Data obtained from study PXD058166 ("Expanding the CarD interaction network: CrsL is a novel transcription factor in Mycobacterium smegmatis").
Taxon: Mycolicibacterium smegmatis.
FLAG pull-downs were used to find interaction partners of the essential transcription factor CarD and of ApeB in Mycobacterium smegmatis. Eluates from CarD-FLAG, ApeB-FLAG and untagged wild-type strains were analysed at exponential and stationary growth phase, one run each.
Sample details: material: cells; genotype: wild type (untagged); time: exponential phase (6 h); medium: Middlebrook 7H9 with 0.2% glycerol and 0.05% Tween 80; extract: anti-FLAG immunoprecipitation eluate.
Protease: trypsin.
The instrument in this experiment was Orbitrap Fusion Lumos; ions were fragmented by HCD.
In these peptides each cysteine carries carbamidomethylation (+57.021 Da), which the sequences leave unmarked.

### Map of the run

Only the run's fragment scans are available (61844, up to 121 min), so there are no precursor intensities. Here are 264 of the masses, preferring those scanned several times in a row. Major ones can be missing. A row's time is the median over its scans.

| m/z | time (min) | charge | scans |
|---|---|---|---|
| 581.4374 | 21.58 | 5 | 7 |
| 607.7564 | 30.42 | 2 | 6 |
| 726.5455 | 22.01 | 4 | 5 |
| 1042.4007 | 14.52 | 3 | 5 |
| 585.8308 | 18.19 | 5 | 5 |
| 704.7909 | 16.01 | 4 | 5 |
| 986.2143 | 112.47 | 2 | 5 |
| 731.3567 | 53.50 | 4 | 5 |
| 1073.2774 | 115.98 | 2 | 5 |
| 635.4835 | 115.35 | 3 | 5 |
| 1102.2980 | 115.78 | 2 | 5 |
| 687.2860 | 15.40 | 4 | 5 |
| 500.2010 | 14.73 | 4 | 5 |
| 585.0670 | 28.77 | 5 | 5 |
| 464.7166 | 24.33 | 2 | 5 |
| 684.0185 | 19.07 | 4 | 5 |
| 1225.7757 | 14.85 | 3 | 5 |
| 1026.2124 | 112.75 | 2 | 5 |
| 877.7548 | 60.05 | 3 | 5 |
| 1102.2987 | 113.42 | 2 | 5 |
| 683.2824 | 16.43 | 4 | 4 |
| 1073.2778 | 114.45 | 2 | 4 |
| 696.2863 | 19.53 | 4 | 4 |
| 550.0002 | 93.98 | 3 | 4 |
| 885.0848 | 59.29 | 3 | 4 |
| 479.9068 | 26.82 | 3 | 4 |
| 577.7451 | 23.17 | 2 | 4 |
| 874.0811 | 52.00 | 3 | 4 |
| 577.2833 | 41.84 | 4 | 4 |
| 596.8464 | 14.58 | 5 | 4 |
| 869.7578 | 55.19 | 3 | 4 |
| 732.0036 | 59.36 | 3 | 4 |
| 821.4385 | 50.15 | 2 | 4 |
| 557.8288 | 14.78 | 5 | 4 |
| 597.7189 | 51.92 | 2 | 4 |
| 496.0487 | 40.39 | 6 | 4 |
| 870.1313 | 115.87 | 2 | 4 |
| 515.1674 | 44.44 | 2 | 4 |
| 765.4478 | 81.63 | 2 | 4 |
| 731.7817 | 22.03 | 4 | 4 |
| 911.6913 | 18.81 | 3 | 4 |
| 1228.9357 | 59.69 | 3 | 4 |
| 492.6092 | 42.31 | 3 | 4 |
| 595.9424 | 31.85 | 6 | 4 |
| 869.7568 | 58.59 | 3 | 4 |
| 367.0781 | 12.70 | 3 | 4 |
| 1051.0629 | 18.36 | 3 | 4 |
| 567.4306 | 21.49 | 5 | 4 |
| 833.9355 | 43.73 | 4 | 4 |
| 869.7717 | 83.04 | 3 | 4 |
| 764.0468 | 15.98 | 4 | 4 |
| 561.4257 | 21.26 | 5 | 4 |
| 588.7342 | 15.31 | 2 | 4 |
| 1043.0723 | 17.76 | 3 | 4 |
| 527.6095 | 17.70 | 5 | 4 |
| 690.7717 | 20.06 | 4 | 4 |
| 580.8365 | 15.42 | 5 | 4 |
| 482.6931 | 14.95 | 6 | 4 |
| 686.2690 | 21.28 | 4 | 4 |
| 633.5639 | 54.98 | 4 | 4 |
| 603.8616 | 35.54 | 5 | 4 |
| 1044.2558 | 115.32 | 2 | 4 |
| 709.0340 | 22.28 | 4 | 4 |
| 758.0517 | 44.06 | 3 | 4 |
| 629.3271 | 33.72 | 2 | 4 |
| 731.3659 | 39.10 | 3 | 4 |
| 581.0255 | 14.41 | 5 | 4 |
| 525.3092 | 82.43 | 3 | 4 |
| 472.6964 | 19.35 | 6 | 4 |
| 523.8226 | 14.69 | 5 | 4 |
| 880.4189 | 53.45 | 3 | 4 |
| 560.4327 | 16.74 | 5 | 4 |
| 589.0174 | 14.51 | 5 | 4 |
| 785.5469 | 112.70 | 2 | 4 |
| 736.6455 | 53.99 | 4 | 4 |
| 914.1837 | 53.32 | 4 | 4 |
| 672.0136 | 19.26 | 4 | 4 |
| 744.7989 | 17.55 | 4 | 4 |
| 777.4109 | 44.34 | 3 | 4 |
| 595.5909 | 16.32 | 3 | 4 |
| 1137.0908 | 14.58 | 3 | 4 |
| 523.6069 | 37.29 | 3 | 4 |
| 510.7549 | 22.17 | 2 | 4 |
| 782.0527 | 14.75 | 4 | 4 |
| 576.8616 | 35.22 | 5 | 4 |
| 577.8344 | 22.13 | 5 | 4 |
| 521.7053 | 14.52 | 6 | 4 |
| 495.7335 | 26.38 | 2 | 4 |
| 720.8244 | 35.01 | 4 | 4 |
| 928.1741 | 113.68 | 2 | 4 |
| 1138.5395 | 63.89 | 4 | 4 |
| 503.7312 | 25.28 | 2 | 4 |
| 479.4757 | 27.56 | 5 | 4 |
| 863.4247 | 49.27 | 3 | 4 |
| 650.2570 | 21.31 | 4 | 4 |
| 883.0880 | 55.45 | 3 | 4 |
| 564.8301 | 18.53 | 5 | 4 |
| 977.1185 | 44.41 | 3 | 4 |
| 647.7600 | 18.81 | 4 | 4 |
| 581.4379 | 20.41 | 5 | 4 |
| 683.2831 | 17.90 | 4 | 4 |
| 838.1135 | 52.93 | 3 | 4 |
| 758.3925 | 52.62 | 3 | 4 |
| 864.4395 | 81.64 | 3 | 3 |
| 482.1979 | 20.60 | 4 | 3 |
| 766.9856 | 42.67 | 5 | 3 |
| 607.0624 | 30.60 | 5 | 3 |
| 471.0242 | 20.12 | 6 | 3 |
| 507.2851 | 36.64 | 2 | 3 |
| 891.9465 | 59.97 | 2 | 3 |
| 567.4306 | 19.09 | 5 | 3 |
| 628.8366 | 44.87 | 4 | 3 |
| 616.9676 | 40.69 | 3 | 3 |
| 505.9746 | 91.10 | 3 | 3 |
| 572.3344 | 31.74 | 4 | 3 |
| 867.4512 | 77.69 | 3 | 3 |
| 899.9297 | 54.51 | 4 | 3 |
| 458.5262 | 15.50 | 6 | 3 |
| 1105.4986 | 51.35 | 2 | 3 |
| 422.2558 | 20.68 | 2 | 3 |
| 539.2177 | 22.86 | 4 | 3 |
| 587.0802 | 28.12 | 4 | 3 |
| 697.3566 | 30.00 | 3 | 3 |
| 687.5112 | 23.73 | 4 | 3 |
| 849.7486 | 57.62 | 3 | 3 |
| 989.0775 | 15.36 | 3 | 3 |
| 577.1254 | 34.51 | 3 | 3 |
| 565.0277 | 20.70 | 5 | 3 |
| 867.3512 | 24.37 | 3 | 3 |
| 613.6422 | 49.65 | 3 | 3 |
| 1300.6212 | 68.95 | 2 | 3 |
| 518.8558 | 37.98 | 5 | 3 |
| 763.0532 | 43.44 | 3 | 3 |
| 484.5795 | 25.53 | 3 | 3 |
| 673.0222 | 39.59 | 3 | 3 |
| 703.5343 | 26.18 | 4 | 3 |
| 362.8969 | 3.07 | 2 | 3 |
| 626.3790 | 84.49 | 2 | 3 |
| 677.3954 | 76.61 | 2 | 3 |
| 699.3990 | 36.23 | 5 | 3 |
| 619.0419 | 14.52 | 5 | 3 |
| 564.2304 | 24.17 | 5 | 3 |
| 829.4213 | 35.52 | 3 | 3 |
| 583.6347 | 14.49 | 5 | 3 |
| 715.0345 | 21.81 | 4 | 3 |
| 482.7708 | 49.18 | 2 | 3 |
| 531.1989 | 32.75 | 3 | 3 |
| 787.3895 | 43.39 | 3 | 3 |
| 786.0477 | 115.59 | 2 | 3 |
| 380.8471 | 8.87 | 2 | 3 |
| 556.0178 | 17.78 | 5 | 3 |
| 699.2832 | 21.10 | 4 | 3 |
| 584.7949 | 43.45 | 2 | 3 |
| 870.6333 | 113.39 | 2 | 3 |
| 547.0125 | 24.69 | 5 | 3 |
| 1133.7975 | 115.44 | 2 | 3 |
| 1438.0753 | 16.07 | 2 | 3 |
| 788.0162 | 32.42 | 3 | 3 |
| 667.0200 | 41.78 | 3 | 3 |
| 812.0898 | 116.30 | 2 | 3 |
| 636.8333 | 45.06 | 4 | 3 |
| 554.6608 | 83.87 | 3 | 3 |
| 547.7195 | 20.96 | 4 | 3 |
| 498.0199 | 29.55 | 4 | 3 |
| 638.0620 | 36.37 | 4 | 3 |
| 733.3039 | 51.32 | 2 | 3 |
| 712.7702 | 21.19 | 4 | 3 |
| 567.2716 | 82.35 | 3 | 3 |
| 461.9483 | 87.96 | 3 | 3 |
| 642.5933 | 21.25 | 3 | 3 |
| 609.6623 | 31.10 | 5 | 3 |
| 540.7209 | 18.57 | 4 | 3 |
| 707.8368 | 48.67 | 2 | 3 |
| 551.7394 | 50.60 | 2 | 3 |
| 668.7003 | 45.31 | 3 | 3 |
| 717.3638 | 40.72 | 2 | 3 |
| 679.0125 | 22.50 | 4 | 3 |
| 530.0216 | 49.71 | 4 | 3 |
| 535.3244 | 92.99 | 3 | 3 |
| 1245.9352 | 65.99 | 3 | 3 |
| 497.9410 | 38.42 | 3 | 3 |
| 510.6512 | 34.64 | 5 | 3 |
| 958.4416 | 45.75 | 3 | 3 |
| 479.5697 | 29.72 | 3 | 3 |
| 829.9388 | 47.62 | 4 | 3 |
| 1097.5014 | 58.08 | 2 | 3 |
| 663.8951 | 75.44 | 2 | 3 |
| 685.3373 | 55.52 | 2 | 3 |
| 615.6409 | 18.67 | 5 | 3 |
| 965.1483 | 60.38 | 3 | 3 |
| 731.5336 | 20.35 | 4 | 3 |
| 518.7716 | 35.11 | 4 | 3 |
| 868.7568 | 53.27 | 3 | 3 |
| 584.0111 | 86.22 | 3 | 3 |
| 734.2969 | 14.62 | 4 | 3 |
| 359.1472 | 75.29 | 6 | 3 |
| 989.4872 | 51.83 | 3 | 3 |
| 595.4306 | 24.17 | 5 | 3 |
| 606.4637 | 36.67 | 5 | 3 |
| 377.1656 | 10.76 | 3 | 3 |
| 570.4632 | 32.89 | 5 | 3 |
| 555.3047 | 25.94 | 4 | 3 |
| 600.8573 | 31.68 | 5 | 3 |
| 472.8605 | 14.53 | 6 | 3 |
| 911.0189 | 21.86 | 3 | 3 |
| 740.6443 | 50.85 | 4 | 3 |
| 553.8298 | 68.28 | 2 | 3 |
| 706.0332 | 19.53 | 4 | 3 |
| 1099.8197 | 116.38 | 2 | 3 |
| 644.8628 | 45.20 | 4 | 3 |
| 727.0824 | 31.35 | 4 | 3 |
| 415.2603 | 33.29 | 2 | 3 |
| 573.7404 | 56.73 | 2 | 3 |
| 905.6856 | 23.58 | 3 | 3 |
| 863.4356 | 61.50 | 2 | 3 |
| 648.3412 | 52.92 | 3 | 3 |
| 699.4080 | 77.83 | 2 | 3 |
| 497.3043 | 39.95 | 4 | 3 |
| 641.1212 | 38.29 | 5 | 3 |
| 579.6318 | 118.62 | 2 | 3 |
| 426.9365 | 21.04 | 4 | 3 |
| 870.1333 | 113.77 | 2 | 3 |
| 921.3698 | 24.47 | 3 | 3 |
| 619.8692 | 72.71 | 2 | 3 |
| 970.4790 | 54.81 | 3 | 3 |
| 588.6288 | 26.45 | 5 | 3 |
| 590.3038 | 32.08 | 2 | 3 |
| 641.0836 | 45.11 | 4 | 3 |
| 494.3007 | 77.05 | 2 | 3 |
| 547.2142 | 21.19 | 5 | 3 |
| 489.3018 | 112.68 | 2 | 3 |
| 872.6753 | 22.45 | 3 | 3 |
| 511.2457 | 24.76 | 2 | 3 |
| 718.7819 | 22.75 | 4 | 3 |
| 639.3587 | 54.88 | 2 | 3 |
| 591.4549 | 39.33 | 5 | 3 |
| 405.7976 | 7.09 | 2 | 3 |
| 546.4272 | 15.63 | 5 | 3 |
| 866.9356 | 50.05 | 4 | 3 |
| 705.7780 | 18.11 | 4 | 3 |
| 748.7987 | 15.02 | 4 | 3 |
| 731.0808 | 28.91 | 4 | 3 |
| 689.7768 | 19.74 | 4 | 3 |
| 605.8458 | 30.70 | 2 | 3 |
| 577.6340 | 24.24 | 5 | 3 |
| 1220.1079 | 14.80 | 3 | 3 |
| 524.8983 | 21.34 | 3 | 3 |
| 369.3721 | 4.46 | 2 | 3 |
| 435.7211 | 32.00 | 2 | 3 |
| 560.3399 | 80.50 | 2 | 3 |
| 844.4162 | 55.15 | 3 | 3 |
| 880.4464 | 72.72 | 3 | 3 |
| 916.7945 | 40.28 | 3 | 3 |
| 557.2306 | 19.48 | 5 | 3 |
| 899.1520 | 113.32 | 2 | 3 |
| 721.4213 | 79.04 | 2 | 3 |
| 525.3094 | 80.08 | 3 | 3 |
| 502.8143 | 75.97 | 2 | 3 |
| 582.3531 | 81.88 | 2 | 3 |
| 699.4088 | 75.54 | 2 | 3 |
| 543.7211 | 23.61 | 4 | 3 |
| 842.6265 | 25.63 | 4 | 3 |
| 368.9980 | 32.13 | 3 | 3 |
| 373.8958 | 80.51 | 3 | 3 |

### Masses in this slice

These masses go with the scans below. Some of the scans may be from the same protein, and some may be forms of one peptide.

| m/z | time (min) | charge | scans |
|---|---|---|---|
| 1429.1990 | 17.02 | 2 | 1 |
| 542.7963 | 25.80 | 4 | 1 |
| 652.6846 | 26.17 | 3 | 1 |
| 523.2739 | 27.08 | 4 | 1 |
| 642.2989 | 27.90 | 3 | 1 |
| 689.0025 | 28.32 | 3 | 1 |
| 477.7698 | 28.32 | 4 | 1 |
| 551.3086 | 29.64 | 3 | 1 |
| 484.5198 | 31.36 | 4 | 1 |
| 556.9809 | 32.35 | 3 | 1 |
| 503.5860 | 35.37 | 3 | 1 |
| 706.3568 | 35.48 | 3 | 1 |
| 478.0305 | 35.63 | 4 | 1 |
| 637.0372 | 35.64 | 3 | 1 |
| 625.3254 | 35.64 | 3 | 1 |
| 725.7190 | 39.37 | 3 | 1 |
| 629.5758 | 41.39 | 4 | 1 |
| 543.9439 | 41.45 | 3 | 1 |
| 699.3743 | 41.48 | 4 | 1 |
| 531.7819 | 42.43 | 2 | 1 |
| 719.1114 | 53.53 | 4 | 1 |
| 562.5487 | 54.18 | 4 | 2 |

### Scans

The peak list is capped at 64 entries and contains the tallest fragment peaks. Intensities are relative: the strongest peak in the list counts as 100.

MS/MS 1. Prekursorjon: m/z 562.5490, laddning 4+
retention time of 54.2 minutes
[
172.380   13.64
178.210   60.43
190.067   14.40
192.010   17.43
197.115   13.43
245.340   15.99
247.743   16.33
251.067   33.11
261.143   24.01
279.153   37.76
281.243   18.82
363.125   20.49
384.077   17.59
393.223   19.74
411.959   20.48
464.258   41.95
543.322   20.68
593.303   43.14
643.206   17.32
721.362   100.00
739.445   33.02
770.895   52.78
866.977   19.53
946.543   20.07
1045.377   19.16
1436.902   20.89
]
Shortlist:
#1 GMTRPAESVVRAADVIEAFAR at M+1: 0.90
Explained peaks:
y3++: 197.115
y3: 393.223
y4: 464.258
y5: 593.303
b14++: 721.362
b15++: 770.895

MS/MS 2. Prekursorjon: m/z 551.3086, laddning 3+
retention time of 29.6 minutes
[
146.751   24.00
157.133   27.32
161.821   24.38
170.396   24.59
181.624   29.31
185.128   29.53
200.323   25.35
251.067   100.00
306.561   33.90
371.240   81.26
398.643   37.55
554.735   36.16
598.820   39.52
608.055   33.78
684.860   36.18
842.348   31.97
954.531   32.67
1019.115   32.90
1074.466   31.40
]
Shortlist:
#1 ALVTAGGTREPLDPVR: 0.90
Explained peaks:
a2: 157.133
b2: 185.128
y3: 371.240
y11++: 598.820
y13++: 684.860

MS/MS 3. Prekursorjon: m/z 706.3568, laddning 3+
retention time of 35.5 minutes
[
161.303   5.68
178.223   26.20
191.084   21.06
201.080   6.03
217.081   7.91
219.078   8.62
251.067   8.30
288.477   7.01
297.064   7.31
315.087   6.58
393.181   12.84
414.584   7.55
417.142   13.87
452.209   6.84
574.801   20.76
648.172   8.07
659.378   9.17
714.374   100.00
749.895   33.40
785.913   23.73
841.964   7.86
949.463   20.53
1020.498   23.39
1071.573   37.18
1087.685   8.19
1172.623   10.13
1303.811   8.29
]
Shortlist:
#1 SMSELAAPGTTPSLDEVRQK: 0.90
Explained peaks:
a2: 191.084
internal-SE: 217.081
b2: 219.078
b4-H2O: 417.142
y5: 659.378
y13++: 714.374
y14++: 749.895
y16++: 841.964
y9: 1071.573
y10: 1172.623

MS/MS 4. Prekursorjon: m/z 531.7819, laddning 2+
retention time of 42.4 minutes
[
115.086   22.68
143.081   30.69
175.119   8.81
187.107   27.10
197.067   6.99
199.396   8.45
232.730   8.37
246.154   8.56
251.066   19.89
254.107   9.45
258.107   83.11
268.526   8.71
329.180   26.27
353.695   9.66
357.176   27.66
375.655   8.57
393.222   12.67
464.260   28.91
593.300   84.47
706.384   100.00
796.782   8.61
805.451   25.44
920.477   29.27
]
Shortlist:
#1 AADVIEAFAR: 0.99
Explained peaks:
a2: 115.086
b2: 143.081
y1: 175.119
y2: 246.154
b3: 258.107
a4: 329.180
y6++: 353.695
b4: 357.176
y3: 393.222
y4: 464.260
y5: 593.300
y6: 706.384
y7: 805.451
y8: 920.477

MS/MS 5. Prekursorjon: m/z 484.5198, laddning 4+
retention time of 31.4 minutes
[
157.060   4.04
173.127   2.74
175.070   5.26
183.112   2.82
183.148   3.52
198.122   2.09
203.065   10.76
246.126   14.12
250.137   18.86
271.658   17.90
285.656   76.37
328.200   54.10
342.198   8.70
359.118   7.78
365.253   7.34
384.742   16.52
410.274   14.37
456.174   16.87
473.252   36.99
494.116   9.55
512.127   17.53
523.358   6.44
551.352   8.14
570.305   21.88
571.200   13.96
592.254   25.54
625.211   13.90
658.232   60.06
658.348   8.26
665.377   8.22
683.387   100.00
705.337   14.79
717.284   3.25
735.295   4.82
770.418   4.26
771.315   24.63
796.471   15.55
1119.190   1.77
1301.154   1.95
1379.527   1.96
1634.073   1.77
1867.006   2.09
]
Shortlist: unassigned

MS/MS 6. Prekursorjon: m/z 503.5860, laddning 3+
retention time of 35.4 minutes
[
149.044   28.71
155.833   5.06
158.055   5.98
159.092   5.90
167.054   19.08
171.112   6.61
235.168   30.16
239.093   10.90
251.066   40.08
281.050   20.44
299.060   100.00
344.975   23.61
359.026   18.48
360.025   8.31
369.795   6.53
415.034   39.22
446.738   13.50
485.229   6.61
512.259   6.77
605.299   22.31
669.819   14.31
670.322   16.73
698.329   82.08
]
Shortlist:
#1 IGEWMGRYNINR: 0.90
Explained peaks:
Imm-W: 159.092
b2: 171.112
y7++: 446.738
y8++: 512.259
y9++: 605.299
y10++: 669.819
y10++ M+1: 670.322
y11++: 698.329

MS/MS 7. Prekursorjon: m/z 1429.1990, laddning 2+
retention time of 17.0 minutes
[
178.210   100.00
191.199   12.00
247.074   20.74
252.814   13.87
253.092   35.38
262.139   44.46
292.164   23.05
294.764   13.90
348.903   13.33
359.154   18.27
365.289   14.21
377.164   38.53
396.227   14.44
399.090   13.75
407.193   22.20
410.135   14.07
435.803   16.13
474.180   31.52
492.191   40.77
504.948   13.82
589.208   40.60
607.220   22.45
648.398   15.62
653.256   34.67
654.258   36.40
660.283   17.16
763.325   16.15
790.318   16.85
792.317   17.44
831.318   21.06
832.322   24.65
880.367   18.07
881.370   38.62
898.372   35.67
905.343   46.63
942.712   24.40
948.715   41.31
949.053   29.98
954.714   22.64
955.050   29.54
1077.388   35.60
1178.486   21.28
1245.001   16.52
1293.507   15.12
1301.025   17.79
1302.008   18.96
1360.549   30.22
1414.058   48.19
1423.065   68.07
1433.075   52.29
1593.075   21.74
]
Shortlist: not identified

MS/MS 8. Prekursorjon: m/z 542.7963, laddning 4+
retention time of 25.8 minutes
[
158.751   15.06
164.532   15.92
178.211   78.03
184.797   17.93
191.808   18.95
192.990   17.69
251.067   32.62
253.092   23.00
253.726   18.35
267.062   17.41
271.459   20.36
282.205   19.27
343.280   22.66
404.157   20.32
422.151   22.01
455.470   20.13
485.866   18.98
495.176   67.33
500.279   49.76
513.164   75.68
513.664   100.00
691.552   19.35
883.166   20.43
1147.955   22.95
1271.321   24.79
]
Shortlist: no peptide assigned

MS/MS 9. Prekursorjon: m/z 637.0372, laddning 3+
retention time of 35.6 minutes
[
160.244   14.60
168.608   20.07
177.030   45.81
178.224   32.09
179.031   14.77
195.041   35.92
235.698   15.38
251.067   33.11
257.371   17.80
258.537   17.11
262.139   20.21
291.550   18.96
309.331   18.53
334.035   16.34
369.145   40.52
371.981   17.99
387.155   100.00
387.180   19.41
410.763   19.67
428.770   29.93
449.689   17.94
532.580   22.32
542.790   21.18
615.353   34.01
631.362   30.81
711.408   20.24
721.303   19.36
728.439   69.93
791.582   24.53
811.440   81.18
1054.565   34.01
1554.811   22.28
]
Shortlist:
#1 LNRQLADIEKLQVNVR: 0.90
Explained peaks:
y7++: 428.770
y5: 615.353
p-NH3+++: 631.362
y6-NH3: 711.408
y6: 728.439
b7: 811.440

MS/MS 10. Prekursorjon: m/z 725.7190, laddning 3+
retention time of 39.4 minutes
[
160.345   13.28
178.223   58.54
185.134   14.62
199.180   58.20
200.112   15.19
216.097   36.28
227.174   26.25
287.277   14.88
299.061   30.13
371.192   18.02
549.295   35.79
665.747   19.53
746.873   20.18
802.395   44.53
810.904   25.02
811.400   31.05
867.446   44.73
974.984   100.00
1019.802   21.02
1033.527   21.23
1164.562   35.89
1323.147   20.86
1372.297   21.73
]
Shortlist:
#1 LLSQLEQAKMQEQVSSSLR: 0.90
Explained peaks:
a2: 199.180
internal-SQ: 216.097
b2: 227.174
internal-QLE: 371.192
y5: 549.295
y14-NH3++: 802.395
y14++: 810.904
y14++ M+1: 811.400
y15++: 867.446
y17++: 974.984
y9: 1033.527
y10: 1164.562

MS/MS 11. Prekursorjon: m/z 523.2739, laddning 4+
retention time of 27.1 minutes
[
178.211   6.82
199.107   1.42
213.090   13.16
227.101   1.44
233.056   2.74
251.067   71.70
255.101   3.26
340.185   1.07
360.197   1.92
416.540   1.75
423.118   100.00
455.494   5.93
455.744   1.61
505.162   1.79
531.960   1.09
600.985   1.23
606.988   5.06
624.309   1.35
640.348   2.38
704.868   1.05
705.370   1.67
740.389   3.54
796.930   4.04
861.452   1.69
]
Shortlist:
#1 EAAPELAETARAHGNVLANR: 0.90
Explained peaks:
y3: 360.197
y17++++: 455.494
y17++++ M+1: 455.744
y17+++: 606.988
y12++: 640.348
y13++: 704.868
y13++ M+1: 705.370
y14++: 740.389
y15++: 796.930
y16++: 861.452

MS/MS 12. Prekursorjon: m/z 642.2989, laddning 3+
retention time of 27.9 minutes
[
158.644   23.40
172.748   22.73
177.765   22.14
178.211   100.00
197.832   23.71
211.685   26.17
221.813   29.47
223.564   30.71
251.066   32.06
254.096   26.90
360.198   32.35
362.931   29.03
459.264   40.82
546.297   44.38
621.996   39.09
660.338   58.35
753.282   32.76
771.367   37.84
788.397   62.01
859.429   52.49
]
Shortlist:
#1 YANAM(ox)GEAELAQNSVQGR: 0.90
Explained peaks:
y3: 360.198
y4: 459.264
y5: 546.297
y6: 660.338
b7: 753.282
y7-NH3: 771.367
y7: 788.397
y8: 859.429

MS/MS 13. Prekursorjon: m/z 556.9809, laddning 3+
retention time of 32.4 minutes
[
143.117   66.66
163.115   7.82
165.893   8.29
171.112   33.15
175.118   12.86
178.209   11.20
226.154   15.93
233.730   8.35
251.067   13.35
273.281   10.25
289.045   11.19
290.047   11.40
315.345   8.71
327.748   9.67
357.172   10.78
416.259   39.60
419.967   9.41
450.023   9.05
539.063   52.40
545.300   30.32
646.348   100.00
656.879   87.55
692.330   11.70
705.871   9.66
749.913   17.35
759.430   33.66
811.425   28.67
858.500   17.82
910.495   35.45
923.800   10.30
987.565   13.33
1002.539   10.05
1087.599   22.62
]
Shortlist:
#1 GIADPKTQVITEGIAR: 0.99
Explained peaks:
a2: 143.117
b2: 171.112
y1: 175.118
internal-PK: 226.154
b4: 357.172
y4: 416.259
y5: 545.300
y6: 646.348
y12++: 656.879
y14++: 749.913
y7: 759.430
b8: 811.425
y8: 858.500
b9: 910.495
y10: 1087.599

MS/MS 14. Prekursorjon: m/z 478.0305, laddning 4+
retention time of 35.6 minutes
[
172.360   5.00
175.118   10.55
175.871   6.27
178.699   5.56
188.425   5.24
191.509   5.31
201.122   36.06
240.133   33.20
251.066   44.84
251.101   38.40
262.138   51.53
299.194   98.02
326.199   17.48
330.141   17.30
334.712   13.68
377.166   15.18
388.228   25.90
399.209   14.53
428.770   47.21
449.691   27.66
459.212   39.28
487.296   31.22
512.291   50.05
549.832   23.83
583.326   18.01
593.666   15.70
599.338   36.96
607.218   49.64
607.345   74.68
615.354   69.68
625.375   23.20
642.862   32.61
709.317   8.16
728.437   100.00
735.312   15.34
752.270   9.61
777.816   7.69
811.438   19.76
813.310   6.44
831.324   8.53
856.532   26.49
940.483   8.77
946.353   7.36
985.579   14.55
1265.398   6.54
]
The same neutral mass as scan 9, at another charge and at about the same time. The peaks in common include that scan's b7, y5, y6 and y7++.
Shortlist:
#1 LNRQLADIEKLQVNVR: 0.99
Explained peaks:
y1: 175.118
y3: 388.228
internal-NRQ: 399.209
y7++: 428.770
y4: 487.296
b4: 512.291
y9++: 549.832
y15+++: 599.338
y10++: 607.345
y5: 615.354
b5: 625.375
y11++: 642.862
y6: 728.437
b7: 811.438
y7: 856.532
y8: 985.579

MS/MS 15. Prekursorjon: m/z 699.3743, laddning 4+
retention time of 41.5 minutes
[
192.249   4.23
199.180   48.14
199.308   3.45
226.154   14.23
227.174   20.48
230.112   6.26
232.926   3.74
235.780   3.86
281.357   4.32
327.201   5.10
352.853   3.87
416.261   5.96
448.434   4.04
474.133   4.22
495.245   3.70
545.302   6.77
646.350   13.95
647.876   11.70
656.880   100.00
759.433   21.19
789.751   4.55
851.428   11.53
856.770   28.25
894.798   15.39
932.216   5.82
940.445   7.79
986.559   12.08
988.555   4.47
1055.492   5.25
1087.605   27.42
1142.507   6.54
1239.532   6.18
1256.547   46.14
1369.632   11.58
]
Compared with scan 13, the neutral mass is about 1125.55 Da heavier. The peaks in common include scan 13's y4, y5, y6, y7, y10 and y12++.
Shortlist:
#1 ILNSDTYYRGIADPKTQVITEGIAR: 0.90
Explained peaks:
a2: 199.180
internal-PK: 226.154
b2: 227.174
internal-TQ: 230.112
internal-PKT: 327.201
y4: 416.261
y5: 545.302
y6: 646.350
y12-H2O++: 647.876
y12++: 656.880
y7: 759.433
y21+++: 789.751
y23+++: 856.770
y9: 986.559
y10: 1087.605

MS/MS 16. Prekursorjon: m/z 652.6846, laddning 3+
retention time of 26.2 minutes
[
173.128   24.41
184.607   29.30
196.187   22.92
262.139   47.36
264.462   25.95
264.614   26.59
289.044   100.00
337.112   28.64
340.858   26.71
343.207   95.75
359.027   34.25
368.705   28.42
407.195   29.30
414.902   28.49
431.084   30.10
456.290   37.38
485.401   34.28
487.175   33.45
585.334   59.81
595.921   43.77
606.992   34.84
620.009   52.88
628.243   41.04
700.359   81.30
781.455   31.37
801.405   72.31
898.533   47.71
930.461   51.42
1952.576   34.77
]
Shortlist:
#1 KVAVQATTVQETDELPAR: 0.90
Explained peaks:
y3: 343.207
y4: 456.290
y5: 585.334
y6: 700.359
b8-H2O: 781.455
y7: 801.405
b9: 898.533

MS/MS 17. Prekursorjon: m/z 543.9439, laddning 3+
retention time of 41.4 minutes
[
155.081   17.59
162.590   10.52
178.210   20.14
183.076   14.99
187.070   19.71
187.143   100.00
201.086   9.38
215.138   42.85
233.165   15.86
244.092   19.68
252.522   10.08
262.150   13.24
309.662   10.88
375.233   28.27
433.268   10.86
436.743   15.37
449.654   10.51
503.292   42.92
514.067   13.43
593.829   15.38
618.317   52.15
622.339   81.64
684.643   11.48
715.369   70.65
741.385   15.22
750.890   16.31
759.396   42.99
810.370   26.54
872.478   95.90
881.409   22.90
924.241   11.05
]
Shortlist:
#1 EAGEGLRDALDQISR: 0.99
Explained peaks:
b2-H2O: 183.076
internal-GE: 187.070
b2: 201.086
internal-DQ: 244.092
y2: 262.150
y5++: 309.662
y3: 375.233
y4: 503.292
y10++: 593.829
y5: 618.317
y11++: 622.339
y13++: 715.369
y14++: 750.890
b8-H2O: 810.370
b9-H2O: 881.409

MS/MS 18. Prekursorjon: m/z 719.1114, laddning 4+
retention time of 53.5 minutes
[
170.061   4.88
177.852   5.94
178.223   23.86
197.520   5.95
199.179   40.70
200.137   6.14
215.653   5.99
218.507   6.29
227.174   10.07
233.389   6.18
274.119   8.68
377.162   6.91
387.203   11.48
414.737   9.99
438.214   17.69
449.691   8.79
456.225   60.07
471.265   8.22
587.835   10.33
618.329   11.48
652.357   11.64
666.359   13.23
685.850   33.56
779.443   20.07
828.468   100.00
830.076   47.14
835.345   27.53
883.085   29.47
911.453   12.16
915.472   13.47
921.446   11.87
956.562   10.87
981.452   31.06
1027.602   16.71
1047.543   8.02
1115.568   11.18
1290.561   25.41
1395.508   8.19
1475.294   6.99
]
Shortlist:
#1 ILCPCHQSQFDALEFAKPIFGPAAR: 0.90
Explained peaks:
a2: 199.179
b2: 227.174
b3: 387.203
y8++: 414.737
y5: 471.265
y11++: 587.835
y6: 618.329
y12++: 652.357
y8: 828.468
y23+++: 883.085
y9: 956.562
y10: 1027.602
y20++: 1115.568

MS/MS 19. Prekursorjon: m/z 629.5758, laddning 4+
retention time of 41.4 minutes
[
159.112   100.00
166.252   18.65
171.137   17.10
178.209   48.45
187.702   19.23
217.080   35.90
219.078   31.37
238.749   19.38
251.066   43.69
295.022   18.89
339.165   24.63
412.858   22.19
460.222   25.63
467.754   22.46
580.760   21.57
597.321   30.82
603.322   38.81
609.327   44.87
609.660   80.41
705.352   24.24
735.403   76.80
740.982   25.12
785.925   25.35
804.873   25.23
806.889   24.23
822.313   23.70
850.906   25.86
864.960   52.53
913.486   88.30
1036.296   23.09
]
Shortlist:
#1 SMSELAAPGTTPSLDEVRQKIER: 0.60
Explained peaks:
b2: 219.078
y16+++: 609.327
y16+++ M+1: 609.660
y12++: 735.403
y13++: 785.925
y15++: 864.960
y16++: 913.486

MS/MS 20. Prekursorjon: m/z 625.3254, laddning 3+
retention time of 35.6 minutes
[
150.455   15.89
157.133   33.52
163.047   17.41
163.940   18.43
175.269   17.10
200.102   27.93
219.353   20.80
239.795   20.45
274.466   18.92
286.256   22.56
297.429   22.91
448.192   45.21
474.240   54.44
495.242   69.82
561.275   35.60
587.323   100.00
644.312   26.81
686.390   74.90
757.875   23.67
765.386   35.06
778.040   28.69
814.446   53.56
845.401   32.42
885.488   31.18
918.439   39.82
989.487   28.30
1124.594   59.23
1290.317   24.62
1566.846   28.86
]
Shortlist:
#1 (pyro)-QHQALTQQAAQVIGNQR: 0.99
Explained peaks:
internal-QA: 200.102
b4: 448.192
y4: 474.240
b9++: 495.242
b5: 561.275
y5: 587.323
b6-H2O: 644.312
y6: 686.390
y7: 814.446
y8: 885.488
b8: 918.439

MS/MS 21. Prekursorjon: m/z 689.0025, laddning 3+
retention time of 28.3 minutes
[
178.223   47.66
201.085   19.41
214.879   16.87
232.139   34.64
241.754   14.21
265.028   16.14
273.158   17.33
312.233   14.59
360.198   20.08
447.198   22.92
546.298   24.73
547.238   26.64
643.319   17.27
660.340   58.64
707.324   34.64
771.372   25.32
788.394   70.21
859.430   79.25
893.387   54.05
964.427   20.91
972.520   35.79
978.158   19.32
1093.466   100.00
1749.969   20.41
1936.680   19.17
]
Relative to scan 12, this peptide measures about 140.11 Da heavier. Recurring here: that scan's y3, y5, y6, y7 and y8. Moved by the same mass: that scan's b7 to 893.387 (b8 here).
Shortlist:
#1 RYANAMGEAELAQNSVQGR: 0.99
Explained peaks:
internal-EA: 201.085
y2: 232.139
y3: 360.198
b8++: 447.198
y5: 546.298
b10++: 547.238
y6-NH3: 643.319
y6: 660.340
b6: 707.324
y7-NH3: 771.372
y7: 788.394
y8: 859.430
b8: 893.387
b9: 964.427
y9: 972.520
b10: 1093.466

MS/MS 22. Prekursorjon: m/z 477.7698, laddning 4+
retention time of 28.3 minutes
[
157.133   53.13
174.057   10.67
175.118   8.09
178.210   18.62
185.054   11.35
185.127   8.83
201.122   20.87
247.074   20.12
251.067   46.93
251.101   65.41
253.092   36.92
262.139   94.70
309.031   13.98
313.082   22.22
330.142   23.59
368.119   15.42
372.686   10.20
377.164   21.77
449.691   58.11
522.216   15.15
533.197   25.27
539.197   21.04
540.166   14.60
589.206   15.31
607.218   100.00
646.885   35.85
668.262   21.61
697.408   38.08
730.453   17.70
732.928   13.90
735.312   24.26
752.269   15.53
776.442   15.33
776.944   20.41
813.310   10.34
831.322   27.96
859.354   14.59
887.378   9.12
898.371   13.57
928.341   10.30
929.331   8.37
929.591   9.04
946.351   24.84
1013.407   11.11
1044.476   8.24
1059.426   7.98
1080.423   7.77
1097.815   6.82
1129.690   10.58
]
Shortlist:
#1 ALGDSATYTVAKNTLVKR: 0.99
Explained peaks:
a2: 157.133
y1: 175.118
b2: 185.127
y11++: 646.885
y12++: 697.408
y6: 730.453
y13++: 732.928
y14++: 776.442
y14++ M+1: 776.944
y8: 929.591
y10: 1129.690

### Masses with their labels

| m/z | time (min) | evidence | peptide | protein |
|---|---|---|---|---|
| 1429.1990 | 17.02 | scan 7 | not assigned | - |
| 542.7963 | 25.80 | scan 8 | not assigned | - |
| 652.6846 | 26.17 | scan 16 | KVAVQATTVQETDELPAR | ABC-type amino acid transport system, secreted component (A0QXB0) |
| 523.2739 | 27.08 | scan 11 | EAAPELAETARAHGNVLANR | DoxX (I7FDP6) |
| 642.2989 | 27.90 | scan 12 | YANAM(ox)GEAELAQNSVQGR | 35 kDa protein (A0QVU2) |
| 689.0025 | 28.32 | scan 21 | RYANAMGEAELAQNSVQGR | 35 kDa protein (A0QVU2) |
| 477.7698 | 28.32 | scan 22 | ALGDSATYTVAKNTLVKR | rplJ |
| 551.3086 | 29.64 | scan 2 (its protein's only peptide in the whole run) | ALVTAGGTREPLDPVR | coaBC (rests on one peptide) |
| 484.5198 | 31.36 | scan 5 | not assigned | - |
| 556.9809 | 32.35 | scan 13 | GIADPKTQVITEGIAR | Monooxygenase (A0QR91) |
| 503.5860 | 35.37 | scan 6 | IGEWMGRYNINR | Monooxygenase (A0QR91) |
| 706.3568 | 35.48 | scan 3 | SMSELAAPGTTPSLDEVRQK | 35 kDa protein (A0QVU2) |
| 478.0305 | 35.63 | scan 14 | LNRQLADIEKLQVNVR | 35 kDa protein (A0QVU2) |
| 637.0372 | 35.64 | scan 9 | LNRQLADIEKLQVNVR | 35 kDa protein (A0QVU2) |
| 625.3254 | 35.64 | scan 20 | (pyro)-QHQALTQQAAQVIGNQR | 35 kDa protein (A0QVU2) |
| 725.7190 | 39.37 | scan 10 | LLSQLEQAKMQEQVSSSLR | 35 kDa protein (A0QVU2) |
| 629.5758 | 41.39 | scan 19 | SMSELAAPGTTPSLDEVRQKIER (uncertain) | 35 kDa protein (A0QVU2), if the peptide is right |
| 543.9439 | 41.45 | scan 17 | EAGEGLRDALDQISR | Transmembrane protein (I7GA82) |
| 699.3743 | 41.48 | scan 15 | ILNSDTYYRGIADPKTQVITEGIAR | Monooxygenase (A0QR91) |
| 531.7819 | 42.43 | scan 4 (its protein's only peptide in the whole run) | AADVIEAFAR | gtf1 (rests on one peptide) |
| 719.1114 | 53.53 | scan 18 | ILCPCHQSQFDALEFAKPIFGPAAR | qcrA |
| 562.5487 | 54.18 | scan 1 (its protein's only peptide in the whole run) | GMTRPAESVVRAADVIEAFAR at M+1 | gtf1 (rests on one peptide) |

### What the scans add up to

- Scans 1 and 4: 2 peptides of Glycosyl transferase (gtf1, A0QPG4). These scans cover residues 397-417 of its 422 residues.
- Scans 3, 9, 10, 12, 14, 20 and 21: 6 peptides of 35 kDa protein (MSMEG_2695, A0QVU2). These scans cover residues 40-56, 62-77, 154-192 and 196-214 of its 279 residues. Scan 19 may belong here too.
- Scans 6, 13 and 15: 3 peptides of Monooxygenase (MSMEG_1030, A0QR91). These scans cover residues 261-272 and 294-318 of its 499 residues.